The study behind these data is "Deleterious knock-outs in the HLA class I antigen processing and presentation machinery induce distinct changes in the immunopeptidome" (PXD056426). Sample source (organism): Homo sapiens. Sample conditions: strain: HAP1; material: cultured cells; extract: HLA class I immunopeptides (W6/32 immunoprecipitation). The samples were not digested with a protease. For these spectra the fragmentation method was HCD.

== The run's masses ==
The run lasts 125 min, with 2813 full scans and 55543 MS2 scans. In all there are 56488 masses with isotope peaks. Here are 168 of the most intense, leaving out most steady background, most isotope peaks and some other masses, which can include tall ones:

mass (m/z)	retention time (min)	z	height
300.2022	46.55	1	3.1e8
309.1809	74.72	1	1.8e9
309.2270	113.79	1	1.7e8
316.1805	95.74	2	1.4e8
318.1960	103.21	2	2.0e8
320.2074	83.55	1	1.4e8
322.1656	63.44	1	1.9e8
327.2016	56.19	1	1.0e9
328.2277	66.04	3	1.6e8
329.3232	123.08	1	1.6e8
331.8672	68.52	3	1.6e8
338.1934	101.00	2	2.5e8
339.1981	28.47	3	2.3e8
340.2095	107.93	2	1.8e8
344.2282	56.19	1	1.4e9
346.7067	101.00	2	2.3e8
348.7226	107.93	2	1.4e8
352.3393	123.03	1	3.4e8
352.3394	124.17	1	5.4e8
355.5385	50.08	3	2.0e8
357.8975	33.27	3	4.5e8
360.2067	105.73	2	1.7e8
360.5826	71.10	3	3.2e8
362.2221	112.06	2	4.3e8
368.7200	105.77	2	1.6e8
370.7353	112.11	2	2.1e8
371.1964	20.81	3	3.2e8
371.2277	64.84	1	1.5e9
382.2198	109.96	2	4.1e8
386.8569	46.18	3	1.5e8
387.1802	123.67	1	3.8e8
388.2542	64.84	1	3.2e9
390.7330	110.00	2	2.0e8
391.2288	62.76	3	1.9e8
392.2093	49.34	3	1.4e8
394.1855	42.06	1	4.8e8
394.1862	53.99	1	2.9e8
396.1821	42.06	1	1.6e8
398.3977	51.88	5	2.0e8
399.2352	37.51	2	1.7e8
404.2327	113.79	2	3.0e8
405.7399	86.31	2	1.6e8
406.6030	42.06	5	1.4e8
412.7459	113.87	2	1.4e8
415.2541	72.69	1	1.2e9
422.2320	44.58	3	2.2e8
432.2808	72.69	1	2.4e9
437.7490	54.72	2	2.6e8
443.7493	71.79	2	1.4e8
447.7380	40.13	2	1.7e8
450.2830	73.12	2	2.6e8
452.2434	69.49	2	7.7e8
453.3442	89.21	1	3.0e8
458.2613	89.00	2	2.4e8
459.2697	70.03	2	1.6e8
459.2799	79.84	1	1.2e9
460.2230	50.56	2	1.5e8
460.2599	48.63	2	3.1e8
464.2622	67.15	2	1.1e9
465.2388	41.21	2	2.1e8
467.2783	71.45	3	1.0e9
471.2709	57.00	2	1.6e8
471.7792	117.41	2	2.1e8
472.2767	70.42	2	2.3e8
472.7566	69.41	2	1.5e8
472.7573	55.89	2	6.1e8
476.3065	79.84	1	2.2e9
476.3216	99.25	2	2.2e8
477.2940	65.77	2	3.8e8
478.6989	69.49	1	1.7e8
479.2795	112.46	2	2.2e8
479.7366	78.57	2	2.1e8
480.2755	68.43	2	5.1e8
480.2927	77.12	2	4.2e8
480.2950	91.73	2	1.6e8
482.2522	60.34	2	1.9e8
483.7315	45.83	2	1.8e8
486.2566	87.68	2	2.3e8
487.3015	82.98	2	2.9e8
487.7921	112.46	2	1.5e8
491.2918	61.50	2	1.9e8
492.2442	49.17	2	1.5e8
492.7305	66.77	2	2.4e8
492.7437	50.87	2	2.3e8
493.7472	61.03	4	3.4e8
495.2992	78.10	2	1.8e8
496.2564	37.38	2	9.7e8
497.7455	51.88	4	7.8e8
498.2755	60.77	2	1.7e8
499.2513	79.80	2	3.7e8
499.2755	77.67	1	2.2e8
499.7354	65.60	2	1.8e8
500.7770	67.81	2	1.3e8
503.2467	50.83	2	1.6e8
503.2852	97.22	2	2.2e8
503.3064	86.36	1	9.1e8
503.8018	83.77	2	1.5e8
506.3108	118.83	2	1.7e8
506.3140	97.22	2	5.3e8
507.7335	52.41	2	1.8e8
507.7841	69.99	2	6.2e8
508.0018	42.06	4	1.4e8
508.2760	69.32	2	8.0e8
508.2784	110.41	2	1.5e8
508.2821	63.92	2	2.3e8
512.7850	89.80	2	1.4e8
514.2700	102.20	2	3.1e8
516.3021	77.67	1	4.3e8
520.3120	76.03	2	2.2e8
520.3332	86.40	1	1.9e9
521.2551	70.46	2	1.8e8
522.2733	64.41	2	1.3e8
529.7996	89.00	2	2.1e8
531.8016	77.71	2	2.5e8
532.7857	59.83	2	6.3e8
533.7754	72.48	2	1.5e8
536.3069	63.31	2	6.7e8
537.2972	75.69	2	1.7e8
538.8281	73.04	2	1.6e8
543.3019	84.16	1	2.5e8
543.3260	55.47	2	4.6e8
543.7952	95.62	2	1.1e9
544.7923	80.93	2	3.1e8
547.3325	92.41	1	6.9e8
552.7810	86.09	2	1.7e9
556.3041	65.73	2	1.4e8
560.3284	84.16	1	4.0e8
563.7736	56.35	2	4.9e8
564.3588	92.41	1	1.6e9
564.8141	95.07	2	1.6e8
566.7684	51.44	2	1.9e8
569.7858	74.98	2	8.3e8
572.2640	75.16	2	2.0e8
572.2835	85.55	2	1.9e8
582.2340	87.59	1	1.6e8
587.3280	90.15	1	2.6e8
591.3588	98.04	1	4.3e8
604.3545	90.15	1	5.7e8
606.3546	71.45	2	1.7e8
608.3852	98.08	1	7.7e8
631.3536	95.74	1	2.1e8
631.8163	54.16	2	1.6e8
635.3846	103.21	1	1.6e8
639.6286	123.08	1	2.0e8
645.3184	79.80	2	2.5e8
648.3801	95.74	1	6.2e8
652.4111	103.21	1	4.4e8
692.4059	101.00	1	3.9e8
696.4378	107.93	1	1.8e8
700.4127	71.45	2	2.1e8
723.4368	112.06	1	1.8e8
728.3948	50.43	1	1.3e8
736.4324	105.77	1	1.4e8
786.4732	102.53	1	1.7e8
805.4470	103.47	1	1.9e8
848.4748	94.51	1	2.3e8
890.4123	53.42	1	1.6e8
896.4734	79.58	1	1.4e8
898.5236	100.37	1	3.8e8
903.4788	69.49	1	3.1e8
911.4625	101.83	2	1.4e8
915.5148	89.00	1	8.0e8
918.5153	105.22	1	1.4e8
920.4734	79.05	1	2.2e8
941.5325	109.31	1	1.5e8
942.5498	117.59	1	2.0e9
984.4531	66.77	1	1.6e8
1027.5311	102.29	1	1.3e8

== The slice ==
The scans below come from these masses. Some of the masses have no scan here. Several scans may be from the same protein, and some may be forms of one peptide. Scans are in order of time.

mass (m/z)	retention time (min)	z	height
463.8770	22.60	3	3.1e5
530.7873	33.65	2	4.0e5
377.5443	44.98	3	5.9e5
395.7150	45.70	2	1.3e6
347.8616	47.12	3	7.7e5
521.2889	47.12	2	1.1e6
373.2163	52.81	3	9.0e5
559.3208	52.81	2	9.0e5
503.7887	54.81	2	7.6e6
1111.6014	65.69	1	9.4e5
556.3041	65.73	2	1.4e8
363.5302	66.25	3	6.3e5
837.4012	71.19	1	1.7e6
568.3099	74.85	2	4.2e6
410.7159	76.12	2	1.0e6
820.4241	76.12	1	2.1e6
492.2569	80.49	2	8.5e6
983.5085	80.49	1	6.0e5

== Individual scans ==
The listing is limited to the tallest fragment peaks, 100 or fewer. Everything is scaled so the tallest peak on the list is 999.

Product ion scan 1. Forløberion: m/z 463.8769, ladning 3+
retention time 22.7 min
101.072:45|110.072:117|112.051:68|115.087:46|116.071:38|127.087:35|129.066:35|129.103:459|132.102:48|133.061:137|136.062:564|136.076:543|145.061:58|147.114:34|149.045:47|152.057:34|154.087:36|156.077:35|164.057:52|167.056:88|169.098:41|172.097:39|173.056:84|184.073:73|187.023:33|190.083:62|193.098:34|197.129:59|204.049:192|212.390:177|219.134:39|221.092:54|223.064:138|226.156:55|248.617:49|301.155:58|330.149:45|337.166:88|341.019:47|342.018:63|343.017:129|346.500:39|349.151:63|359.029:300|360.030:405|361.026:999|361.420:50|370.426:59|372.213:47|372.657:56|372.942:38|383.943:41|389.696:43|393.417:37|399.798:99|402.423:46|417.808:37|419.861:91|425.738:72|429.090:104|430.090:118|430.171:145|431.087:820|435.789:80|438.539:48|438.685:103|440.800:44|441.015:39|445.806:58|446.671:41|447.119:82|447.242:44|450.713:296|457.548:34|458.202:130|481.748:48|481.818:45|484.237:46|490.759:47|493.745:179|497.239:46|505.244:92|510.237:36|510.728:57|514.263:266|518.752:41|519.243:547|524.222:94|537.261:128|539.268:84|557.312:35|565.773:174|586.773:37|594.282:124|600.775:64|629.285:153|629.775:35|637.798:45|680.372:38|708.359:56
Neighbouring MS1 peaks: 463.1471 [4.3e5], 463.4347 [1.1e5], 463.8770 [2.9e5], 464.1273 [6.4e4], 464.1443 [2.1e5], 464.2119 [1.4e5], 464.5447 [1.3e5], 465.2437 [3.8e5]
Assigned peaks: 133.061 y1 | 190.083 y2 | 438.685 y7^2 | 514.263 b4 | 629.285 b5 | 450.713 b7^2 | 519.243 b8^2 | 600.775 b9^2 | 173.056 y2-17 | 372.657 y6-17^2 | 430.171 y7-17^2 | 497.239 b4-17 | 510.237 b8-18^2 | 510.728 b8-17^2 | 458.202 p-17^3 | 524.222 internal DRDH | 110.072 imm(H) | 136.076 imm(Y)
Proposed peptides:
#1 RELDDRDHYGN	0.99

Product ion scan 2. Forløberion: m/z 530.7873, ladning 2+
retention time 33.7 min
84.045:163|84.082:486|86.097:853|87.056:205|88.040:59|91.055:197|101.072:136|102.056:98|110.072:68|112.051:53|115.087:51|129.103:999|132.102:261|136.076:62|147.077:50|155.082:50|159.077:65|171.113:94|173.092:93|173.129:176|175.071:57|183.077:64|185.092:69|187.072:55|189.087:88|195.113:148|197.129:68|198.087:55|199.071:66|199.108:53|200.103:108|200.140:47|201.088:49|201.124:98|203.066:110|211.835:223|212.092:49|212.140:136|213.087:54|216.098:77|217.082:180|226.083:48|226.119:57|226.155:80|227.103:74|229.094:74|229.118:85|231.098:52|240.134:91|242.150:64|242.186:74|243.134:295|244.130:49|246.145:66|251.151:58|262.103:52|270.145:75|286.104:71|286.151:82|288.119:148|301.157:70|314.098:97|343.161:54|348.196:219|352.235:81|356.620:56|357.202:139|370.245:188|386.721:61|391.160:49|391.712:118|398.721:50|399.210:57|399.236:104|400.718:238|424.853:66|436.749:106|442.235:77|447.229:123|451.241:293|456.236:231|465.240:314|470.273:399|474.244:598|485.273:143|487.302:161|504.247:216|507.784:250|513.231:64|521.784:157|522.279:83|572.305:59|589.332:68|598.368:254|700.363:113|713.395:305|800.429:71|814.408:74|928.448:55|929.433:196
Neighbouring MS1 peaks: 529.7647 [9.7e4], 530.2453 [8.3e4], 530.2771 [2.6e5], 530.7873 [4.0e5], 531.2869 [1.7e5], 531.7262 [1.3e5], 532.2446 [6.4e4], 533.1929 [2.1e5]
Assigned peaks: 132.102 y1 | 286.151 b2 | 399.236 b3 | 470.273 b4 | 598.368 b5 | 713.395 b6 | 357.202 b6^2 | 800.429 b7 | 400.718 b7^2 | 465.240 b8^2 | 243.134 y2-18 | 348.196 b6-18^2 | 391.712 b7-18^2 | 456.236 b8-18^2 | 521.784 p-18^2 | 522.279 p-17^2 | 84.045 imm(E-18) | 84.082 imm(K-17) | 86.097 imm(L/I) | 88.040 imm(D) | 102.056 imm(E)
Proposed peptides:
#1 RELAKDSEL	0.99

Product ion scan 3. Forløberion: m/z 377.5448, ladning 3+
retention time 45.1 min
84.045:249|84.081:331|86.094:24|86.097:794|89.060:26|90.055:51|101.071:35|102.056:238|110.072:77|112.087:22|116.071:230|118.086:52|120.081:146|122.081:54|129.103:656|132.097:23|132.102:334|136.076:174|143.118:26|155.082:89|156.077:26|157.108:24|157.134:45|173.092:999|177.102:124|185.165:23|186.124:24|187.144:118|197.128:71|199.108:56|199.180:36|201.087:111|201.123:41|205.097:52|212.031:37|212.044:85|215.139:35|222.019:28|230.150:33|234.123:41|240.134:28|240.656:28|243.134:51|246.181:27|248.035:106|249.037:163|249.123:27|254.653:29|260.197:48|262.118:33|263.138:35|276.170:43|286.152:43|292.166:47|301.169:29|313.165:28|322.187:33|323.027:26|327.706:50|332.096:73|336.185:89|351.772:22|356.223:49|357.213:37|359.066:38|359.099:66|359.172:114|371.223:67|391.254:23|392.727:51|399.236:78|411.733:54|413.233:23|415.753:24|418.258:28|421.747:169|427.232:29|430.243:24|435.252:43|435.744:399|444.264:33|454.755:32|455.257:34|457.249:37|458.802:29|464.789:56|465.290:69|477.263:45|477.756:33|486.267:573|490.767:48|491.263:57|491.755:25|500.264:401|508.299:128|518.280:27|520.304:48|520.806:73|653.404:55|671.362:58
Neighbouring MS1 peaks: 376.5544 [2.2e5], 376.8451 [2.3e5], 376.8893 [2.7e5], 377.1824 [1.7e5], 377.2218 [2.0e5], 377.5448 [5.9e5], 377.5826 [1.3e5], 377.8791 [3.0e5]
Assigned peaks: 132.102 y1 | 286.152 b2 | 399.236 b3 | 327.706 b5^2 | 371.223 b6^2 | 435.744 b7^2 | 500.264 b8^2 | 243.134 y2-18 | 427.232 b7-17^2 | 491.263 b8-18^2 | 491.755 b8-17^2 | 84.045 imm(E-18) | 86.097 imm(L/I) | 102.056 imm(E) | 112.087 imm(R-17)
Proposed peptides:
#1 RELVRSEEL	0.95

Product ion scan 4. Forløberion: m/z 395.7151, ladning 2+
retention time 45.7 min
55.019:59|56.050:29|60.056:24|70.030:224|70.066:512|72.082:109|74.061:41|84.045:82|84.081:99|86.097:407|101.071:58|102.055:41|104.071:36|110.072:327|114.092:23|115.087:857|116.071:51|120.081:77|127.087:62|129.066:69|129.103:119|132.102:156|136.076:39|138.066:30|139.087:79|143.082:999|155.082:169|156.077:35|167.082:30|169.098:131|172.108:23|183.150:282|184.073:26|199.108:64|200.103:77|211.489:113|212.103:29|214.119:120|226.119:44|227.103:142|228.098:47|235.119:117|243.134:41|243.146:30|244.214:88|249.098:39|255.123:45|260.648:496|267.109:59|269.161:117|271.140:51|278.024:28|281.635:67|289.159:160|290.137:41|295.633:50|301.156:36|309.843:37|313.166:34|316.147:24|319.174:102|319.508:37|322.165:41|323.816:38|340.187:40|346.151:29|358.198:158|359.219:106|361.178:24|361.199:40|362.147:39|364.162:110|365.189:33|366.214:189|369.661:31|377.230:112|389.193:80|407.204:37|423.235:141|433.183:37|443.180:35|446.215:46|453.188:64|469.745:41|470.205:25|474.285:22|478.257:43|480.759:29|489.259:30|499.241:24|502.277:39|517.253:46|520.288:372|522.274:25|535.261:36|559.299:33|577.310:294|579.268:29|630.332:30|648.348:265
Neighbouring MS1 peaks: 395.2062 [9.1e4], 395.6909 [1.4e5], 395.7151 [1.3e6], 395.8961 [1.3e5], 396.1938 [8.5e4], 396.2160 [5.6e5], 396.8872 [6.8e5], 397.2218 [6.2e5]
Assigned peaks: 132.102 y1 | 269.161 y2 | 366.214 y3 | 423.235 y4 | 520.288 y5 | 260.648 y5^2 | 577.310 y6 | 289.159 y6^2 | 648.348 y7 | 143.082 b2 | 214.119 b3 | 271.140 b4 | 522.274 b7 | 114.092 y1-18 | 407.204 b6-18 | 115.087 a2 | 243.146 a4 | 101.071 internal AG-28 | 127.087 internal GP-28 | 129.066 internal AG | 155.082 internal GP | 200.103 internal AAG | 212.103 internal GPG | 226.119 internal AGP | 235.119 internal PH | 389.193 internal PGPH | 70.066 imm(P) | 86.097 imm(L/I) | 110.072 imm(H)
Proposed peptides:
#1 AAAGPGPHL	0.99

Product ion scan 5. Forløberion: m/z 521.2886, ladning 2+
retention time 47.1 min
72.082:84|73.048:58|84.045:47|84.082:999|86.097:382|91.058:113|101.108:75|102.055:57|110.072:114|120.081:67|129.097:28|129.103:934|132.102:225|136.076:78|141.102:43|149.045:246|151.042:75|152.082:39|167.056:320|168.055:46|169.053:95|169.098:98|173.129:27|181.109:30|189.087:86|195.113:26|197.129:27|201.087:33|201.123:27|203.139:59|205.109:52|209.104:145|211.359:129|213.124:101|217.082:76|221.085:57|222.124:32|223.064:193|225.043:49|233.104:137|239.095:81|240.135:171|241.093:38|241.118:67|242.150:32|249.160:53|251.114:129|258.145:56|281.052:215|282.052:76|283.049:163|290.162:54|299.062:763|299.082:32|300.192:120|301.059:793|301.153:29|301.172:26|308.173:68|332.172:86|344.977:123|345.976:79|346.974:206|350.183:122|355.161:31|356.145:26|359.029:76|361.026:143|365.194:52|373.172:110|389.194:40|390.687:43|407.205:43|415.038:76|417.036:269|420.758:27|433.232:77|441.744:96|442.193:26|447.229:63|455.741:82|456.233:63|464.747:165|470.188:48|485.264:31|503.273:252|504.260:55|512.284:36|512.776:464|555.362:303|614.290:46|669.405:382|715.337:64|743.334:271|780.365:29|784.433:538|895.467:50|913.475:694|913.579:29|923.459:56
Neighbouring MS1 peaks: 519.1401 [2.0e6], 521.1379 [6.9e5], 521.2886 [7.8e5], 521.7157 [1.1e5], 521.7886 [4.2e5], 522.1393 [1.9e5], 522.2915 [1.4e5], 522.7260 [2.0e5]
Assigned peaks: 132.102 y1 | 555.362 y5 | 669.405 y6 | 784.433 y7 | 913.475 y8 | 258.145 b2 | 373.172 b3 | 455.741 b8^2 | 895.467 y8-18 | 240.135 b2-18 | 241.118 b2-17 | 355.161 b3-18 | 356.145 b3-17 | 470.188 b4-17 | 780.365 b7-17 | 390.687 b7-17^2 | 447.229 b8-17^2 | 101.108 a1 | 512.284 p-18^2 | 512.776 p-17^2 | 84.045 imm(E-18) | 84.082 imm(K-17) | 86.097 imm(L/I) | 102.055 imm(E)
Proposed peptides:
#1 KEDNPRGLL	0.99

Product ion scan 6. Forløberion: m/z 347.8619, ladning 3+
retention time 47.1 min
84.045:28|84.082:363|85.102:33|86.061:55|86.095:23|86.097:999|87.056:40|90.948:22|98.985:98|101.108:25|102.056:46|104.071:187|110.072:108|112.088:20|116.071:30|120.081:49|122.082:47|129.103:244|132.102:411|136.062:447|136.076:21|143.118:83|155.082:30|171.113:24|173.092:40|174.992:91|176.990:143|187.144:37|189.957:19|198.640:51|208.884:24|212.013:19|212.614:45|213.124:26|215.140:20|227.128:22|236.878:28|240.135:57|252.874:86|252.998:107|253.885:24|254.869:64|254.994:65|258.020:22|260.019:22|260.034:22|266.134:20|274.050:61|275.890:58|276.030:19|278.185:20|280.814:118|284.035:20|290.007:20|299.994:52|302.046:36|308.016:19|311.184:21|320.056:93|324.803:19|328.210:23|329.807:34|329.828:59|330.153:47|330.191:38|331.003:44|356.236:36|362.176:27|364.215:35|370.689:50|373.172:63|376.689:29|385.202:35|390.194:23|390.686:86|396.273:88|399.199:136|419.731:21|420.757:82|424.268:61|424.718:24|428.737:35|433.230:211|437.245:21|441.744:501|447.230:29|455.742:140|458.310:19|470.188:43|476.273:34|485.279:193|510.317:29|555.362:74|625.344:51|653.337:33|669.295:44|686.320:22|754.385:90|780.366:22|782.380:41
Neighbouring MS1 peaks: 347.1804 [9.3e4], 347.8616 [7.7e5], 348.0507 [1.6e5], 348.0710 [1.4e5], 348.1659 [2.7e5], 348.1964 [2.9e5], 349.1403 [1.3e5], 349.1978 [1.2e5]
Same neutral mass as scan 5, in a different charge state and at about the same time. Shared peaks include scan 5's b3, b8^2, y1 and y5.
Assigned peaks: 132.102 y1 | 458.310 y4 | 555.362 y5 | 278.185 y5^2 | 373.172 b3 | 370.689 b6^2 | 399.199 b7^2 | 455.742 b8^2 | 240.135 b2-18 | 470.188 b4-17 | 362.176 b6-17^2 | 780.366 b7-17 | 390.194 b7-18^2 | 390.686 b7-17^2 | 447.230 b8-17^2 | 101.108 a1 | 311.184 internal PRG | 424.268 internal PRGL | 84.045 imm(E-18) | 84.082 imm(K-17) | 86.097 imm(L/I) | 87.056 imm(N) | 102.056 imm(E) | 112.088 imm(R-17)
Proposed peptides:
#1 KEDNPRGLL	0.99

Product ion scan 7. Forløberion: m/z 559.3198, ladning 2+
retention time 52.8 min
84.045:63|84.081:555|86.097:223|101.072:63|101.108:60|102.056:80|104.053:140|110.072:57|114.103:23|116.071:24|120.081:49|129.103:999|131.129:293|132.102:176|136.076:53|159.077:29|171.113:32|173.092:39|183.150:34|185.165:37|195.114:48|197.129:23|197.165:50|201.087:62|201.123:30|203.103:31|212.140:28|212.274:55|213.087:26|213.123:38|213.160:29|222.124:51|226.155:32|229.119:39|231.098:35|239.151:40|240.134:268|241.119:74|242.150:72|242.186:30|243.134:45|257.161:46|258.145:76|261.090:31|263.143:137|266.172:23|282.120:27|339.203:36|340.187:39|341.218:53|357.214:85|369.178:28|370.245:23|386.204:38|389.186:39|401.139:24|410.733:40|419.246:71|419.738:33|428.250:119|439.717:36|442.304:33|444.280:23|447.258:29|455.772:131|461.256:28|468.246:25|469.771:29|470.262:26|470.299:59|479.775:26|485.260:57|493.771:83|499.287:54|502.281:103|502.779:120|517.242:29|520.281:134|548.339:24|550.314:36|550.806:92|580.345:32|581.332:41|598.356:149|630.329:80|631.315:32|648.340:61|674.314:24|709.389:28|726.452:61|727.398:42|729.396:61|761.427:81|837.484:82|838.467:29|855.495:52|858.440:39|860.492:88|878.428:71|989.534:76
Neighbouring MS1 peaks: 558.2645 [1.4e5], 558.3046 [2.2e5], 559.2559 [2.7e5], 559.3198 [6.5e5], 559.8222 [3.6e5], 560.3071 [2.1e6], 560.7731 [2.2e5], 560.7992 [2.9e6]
Assigned peaks: 132.102 y1 | 263.143 y2 | 520.281 y4 | 648.340 y5 | 761.427 y6 | 860.492 y7 | 989.534 y8 | 258.145 b2 | 357.214 b3 | 470.299 b4 | 598.356 b5 | 726.452 b6 | 855.495 b7 | 428.250 b7^2 | 493.771 b8^2 | 630.329 y5-18 | 631.315 y5-17 | 240.134 b2-18 | 241.119 b2-17 | 339.203 b3-18 | 340.187 b3-17 | 580.345 b5-18 | 581.332 b5-17 | 837.484 b7-18 | 838.467 b7-17 | 419.246 b7-18^2 | 419.738 b7-17^2 | 485.260 b8-17^2 | 101.108 a1 | 442.304 a4 | 550.314 p-18^2 | 550.806 p-17^2 | 341.218 internal VLQ | 370.245 internal LQK | 386.204 internal QKE | 389.186 internal KEM | 470.262 internal EVLQ | 499.287 internal LQKE | 517.242 internal QKEM | 84.045 imm(E-18) | 84.081 imm(K-17) | 86.097 imm(L/I) | 101.072 imm(Q) | 102.056 imm(E) | 104.053 imm(M)
Proposed peptides:
#1 KEVLQKEML	0.99

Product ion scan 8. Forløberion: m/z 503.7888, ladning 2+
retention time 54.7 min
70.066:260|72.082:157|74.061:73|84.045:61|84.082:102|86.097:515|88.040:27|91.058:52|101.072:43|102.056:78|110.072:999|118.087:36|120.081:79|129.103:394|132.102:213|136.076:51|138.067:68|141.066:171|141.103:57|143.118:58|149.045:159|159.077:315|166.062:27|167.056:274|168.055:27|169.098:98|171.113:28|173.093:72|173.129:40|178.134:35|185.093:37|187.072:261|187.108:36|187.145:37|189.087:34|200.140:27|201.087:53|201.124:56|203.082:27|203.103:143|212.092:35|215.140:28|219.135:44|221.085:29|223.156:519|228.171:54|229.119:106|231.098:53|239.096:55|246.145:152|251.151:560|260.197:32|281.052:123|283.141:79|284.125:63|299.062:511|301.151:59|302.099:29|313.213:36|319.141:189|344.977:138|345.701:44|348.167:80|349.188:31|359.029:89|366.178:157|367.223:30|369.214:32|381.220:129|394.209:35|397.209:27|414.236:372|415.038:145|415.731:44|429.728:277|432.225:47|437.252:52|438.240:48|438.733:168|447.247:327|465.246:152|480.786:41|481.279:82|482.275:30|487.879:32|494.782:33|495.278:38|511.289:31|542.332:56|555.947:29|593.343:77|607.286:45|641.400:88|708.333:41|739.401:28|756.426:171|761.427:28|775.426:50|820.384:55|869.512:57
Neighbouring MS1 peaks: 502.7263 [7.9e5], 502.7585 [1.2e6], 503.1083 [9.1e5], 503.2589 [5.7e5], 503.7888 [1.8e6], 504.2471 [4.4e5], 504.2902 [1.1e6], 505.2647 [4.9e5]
Assigned peaks: 132.102 y1 | 246.145 y2 | 414.236 y4 | 542.332 y5 | 641.400 y6 | 756.426 y7 | 869.512 y8 | 251.151 b2 | 366.178 b3 | 465.246 b4 | 593.343 b5 | 345.701 b6^2 | 761.427 b7 | 381.220 b7^2 | 438.240 b8^2 | 229.119 y2-17 | 397.209 y4-17 | 739.401 y7-17 | 348.167 b3-18 | 429.728 b8-17^2 | 223.156 a2 | 437.252 a4 | 494.782 p-18^2 | 495.278 p-17^2 | 141.103 internal PA-28 | 169.098 internal PA | 228.171 internal VK | 283.141 internal PAN | 70.066 imm(P) | 72.082 imm(V) | 84.082 imm(K-17) | 86.097 imm(L/I) | 88.040 imm(D) | 110.072 imm(H)
Proposed peptides:
#1 HLDVKPANI	0.99

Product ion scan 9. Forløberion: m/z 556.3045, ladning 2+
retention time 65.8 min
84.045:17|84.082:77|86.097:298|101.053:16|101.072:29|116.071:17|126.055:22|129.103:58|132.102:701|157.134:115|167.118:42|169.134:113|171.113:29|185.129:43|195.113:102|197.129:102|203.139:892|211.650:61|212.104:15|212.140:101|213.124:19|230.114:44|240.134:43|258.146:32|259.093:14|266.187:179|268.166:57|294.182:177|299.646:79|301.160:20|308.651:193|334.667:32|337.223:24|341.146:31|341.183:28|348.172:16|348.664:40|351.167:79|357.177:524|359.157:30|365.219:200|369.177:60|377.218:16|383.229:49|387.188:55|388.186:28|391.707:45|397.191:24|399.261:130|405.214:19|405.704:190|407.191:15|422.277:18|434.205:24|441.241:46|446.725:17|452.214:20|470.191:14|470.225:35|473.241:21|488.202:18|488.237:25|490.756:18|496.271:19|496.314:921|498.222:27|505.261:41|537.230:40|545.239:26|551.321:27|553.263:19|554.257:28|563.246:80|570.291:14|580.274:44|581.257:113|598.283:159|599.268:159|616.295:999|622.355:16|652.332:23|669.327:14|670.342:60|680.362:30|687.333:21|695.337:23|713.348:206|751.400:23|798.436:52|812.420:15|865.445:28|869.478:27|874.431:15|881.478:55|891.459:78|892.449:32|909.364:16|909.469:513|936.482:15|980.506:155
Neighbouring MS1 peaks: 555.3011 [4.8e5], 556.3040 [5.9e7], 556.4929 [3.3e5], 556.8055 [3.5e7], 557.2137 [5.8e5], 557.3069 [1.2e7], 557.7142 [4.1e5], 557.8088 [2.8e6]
Assigned peaks: 132.102 y1 | 203.139 y2 | 399.261 y4 | 496.314 y5 | 258.146 b2 | 387.188 b3 | 488.237 b4 | 616.295 b5 | 308.651 b5^2 | 713.348 b6 | 357.177 b6^2 | 405.704 b7^2 | 909.469 b8 | 980.506 b9 | 490.756 b9^2 | 185.129 y2-18 | 240.134 b2-18 | 369.177 b3-18 | 470.225 b4-18 | 598.283 b5-18 | 599.268 b5-17 | 299.646 b5-18^2 | 695.337 b6-18 | 348.172 b6-18^2 | 348.664 b6-17^2 | 397.191 b7-17^2 | 891.459 b8-18 | 892.449 b8-17 | 446.725 b8-17^2 | 881.478 a8 | 167.118 internal PP-28 | 169.134 internal PV-28 | 171.113 internal VA | 195.113 internal PP | 197.129 internal PV | 212.104 internal TQ-18 | 230.114 internal TQ | 259.093 internal EE | 268.166 internal PVA | 294.182 internal PPV | 341.146 internal ETQ-18 | 359.157 internal ETQ | 365.219 internal PPVA | 488.202 internal EETQ | 84.045 imm(E-18) | 84.082 imm(K-17) | 86.097 imm(L/I) | 101.072 imm(Q)
Proposed peptides:
#1 KEETQPPVAL	0.99

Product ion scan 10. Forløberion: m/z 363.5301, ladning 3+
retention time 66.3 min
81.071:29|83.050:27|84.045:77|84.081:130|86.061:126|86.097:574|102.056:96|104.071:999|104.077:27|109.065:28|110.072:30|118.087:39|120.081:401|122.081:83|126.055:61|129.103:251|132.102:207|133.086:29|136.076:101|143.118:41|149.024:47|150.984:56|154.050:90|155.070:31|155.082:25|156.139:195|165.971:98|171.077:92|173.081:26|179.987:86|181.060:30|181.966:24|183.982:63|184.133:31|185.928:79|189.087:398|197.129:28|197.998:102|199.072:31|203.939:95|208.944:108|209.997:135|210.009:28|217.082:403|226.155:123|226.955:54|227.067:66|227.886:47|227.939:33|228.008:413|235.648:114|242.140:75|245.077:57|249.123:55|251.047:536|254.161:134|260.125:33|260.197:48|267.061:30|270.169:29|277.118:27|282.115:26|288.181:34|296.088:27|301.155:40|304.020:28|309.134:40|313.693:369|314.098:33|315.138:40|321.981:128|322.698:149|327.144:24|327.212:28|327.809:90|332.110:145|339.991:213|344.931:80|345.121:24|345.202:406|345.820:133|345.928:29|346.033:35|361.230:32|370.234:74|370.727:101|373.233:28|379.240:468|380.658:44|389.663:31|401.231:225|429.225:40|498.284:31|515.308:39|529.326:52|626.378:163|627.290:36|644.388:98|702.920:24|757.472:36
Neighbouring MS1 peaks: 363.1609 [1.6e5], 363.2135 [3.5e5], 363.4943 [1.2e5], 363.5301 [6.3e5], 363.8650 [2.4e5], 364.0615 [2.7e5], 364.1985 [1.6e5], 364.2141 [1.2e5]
Assigned peaks: 132.102 y1 | 260.197 y2 | 757.472 y6 | 379.240 y6^2 | 217.082 b2 | 332.110 b3 | 370.727 y6-17^2 | 199.072 b2-18 | 314.098 b3-18 | 189.087 a2 | 401.231 internal PRF | 498.284 internal PRFP | 529.326 internal RFPK | 626.378 internal PRFPK | 84.045 imm(E-18) | 84.081 imm(K-17) | 86.097 imm(L/I) | 102.056 imm(E) | 120.081 imm(F)
Proposed peptides:
#1 SEDPRFPKL	0.90

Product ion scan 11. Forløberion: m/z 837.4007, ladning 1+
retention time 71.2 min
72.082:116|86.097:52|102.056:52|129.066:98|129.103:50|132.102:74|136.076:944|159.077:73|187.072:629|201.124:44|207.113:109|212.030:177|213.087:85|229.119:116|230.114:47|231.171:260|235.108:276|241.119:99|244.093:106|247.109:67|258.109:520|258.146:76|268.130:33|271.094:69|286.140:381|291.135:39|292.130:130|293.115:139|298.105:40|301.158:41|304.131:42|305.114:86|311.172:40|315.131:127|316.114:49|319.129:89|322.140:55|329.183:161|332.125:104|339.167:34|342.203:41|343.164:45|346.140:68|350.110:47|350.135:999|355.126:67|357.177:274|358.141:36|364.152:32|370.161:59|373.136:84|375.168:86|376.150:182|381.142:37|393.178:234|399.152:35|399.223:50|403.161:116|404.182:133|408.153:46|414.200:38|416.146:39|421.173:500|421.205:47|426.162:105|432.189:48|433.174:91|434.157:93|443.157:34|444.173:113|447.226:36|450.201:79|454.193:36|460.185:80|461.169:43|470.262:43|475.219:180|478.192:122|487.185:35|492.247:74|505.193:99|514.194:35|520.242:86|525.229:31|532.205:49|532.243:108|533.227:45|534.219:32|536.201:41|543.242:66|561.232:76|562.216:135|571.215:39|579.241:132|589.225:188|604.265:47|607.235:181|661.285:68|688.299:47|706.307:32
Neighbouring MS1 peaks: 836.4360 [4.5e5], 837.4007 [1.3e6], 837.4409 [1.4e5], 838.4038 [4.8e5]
Assigned peaks: 132.102 y1 | 231.171 y2 | 187.072 b2 | 350.135 b3 | 421.173 b4 | 478.192 b5 | 607.235 b6 | 706.307 b7 | 342.203 y3-18 | 399.223 y4-18 | 470.262 y5-18 | 403.161 b4-18 | 460.185 b5-18 | 589.225 b6-18 | 688.299 b7-18 | 159.077 a2 | 322.140 a3 | 393.178 a4 | 450.201 a5 | 579.241 a6 | 258.109 internal AGE | 268.130 internal GEV-18 | 286.140 internal GEV | 292.130 internal YAG | 346.140 internal EYA-18 | 357.177 internal AGEV | 364.152 internal EYA | 72.082 imm(V) | 86.097 imm(L/I) | 102.056 imm(E) | 136.076 imm(Y)
Proposed peptides:
#1 GEYAGEVL	0.90
#2 DAYQEVL	0.05

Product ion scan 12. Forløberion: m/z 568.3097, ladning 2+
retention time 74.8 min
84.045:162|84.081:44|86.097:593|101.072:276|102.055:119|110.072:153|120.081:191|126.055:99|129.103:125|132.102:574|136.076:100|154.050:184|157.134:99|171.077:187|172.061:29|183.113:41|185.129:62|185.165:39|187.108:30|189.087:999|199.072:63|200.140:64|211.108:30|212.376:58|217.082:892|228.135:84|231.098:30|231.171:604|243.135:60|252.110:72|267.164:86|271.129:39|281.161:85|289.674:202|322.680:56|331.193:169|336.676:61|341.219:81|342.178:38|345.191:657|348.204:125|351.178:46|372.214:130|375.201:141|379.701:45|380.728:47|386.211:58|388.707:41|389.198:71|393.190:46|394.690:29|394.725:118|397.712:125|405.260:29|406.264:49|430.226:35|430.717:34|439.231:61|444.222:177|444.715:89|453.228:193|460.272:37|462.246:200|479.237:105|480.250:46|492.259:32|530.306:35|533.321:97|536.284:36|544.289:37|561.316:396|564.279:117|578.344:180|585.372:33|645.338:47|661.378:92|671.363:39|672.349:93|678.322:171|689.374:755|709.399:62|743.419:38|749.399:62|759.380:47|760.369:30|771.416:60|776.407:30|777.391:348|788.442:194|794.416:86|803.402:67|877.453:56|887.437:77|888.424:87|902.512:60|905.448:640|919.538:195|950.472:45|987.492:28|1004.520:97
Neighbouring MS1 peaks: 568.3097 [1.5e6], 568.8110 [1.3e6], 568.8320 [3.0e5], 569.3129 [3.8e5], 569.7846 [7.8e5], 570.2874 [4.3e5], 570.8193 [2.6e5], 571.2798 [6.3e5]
Assigned peaks: 132.102 y1 | 231.171 y2 | 709.399 y6 | 919.538 y8 | 460.272 y8^2 | 217.082 b2 | 564.279 b5 | 678.322 b6 | 777.391 b7 | 389.198 b7^2 | 905.448 b8 | 453.228 b8^2 | 1004.520 b9 | 341.219 y3-18 | 902.512 y8-17 | 199.072 b2-18 | 759.380 b7-18 | 760.369 b7-17 | 887.437 b8-18 | 888.424 b8-17 | 444.222 b8-18^2 | 444.715 b8-17^2 | 987.492 b9-17 | 189.087 a2 | 536.284 a5 | 749.399 a7 | 877.453 a8 | 200.140 internal VQ-28 | 228.135 internal VQ | 252.110 internal HN | 342.178 internal NVQ | 348.204 internal PLH | 351.178 internal HNV | 462.246 internal PLHN | 479.237 internal HNVQ | 561.316 internal PLHNV | 689.374 internal PLHNVQ | 84.045 imm(E-18) | 86.097 imm(L/I) | 101.072 imm(Q) | 102.055 imm(E) | 110.072 imm(H)
Proposed peptides:
#1 SEPLHNVQVL	0.99

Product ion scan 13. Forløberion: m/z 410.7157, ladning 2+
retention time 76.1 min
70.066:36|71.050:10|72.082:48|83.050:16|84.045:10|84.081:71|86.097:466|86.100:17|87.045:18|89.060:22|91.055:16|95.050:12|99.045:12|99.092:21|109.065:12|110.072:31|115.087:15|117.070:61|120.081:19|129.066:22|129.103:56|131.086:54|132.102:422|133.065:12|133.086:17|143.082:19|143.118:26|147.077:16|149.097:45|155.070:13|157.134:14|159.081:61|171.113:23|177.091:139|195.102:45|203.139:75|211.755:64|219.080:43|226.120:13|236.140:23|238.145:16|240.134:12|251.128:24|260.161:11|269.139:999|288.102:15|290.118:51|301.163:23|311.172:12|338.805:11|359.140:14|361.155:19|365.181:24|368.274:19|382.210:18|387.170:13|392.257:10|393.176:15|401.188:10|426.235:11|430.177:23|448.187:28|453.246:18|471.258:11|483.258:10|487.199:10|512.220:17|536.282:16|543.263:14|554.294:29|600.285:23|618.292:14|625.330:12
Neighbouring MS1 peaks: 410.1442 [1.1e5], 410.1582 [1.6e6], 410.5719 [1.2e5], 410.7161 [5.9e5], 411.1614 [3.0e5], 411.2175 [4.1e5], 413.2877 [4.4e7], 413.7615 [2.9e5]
Assigned peaks: 132.102 y1 | 203.139 y2 | 260.161 y3 | 143.082 b2 | 290.118 b3 | 361.155 b4 | 448.187 b5 | 618.292 b7 | 226.120 b3-64 | 430.177 b5-18 | 543.263 b6-18 | 554.294 b7-64 | 600.285 b7-18 | 625.330 b8-64 | 115.087 a2 | 86.097 imm(L/I)
Proposed peptides:
#1 AAM[Oxidation]ASLGAL	0.99

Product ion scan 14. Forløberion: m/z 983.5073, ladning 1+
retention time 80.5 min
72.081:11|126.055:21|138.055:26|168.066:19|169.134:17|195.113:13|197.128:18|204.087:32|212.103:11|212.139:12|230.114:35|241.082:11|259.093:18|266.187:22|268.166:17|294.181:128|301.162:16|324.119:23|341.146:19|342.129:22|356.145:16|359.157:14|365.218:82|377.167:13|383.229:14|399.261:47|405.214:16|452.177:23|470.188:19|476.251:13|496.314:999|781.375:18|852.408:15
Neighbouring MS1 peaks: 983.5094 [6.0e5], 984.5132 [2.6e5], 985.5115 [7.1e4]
Compared with scan 9, this peptide measures about 128.09 Da lighter. Shared peaks include scan 9's y4 and y5. Shifted by that mass: scan 9's b3 to 259.093 (b2 here), b8 to 781.375 (b7 here), b9 to 852.408 (b8 here).
Assigned peaks: 399.261 y4 | 496.314 y5 | 259.093 b2 | 781.375 b7 | 852.408 b8 | 470.188 b4-18 | 169.134 internal PV-28 | 195.113 internal PP | 197.128 internal PV | 212.103 internal TQ-18 | 230.114 internal TQ | 268.166 internal PVA | 294.181 internal PPV | 341.146 internal ETQ-18 | 359.157 internal ETQ | 365.218 internal PPVA | 72.081 imm(V)
Proposed peptides:
#1 EETQPPVAL	0.99

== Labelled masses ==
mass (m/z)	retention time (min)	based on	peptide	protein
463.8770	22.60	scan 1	RELDDRDHYGN	POLR2B
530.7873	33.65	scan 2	RELAKDSEL	KRR1
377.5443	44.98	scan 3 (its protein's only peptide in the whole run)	RELVRSEEL	SPHK1 (rests on one peptide)
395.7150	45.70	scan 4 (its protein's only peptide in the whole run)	AAAGPGPHL	ZIC5 (rests on one peptide)
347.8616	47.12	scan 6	KEDNPRGLL	KRR1
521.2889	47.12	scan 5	KEDNPRGLL	KRR1
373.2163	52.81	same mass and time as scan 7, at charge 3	KEVLQKEML	POLR2B
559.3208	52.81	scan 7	KEVLQKEML	POLR2B
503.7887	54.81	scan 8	HLDVKPANI	PKMYT1
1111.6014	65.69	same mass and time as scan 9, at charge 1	KEETQPPVAL	SERBP1
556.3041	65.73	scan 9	KEETQPPVAL	SERBP1
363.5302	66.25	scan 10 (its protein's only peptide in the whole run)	SEDPRFPKL	QSOX2 (rests on one peptide)
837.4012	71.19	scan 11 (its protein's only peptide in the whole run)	GEYAGEVL	TSPAN13 (rests on one peptide)
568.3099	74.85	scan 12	SEPLHNVQVL	BUB1
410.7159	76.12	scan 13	AAM[Oxidation]ASLGAL	SSR4
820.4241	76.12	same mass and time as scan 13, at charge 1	AAM[Oxidation]ASLGAL	SSR4
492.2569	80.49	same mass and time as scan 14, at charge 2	EETQPPVAL	SERBP1
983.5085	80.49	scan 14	EETQPPVAL	SERBP1

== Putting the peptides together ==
- Scans 1 and 7: 2 peptides of DNA-directed RNA polymerase II subunit RPB2 (POLR2B, P30876). These scans cover residues 340-348 and 380-390 of its 1174 residues.
- Scans 2, 5 and 6: 2 peptides of KRR1 small subunit processome component homolog (KRR1, Q13601). These scans cover residues 47-55 and 226-234 of its 381 residues.
- Scans 9 and 14: 2 peptides of SERPINE1 mRNA-binding protein 1 (SERBP1, Q8NC51). These scans cover residues 92-101 of its 408 residues.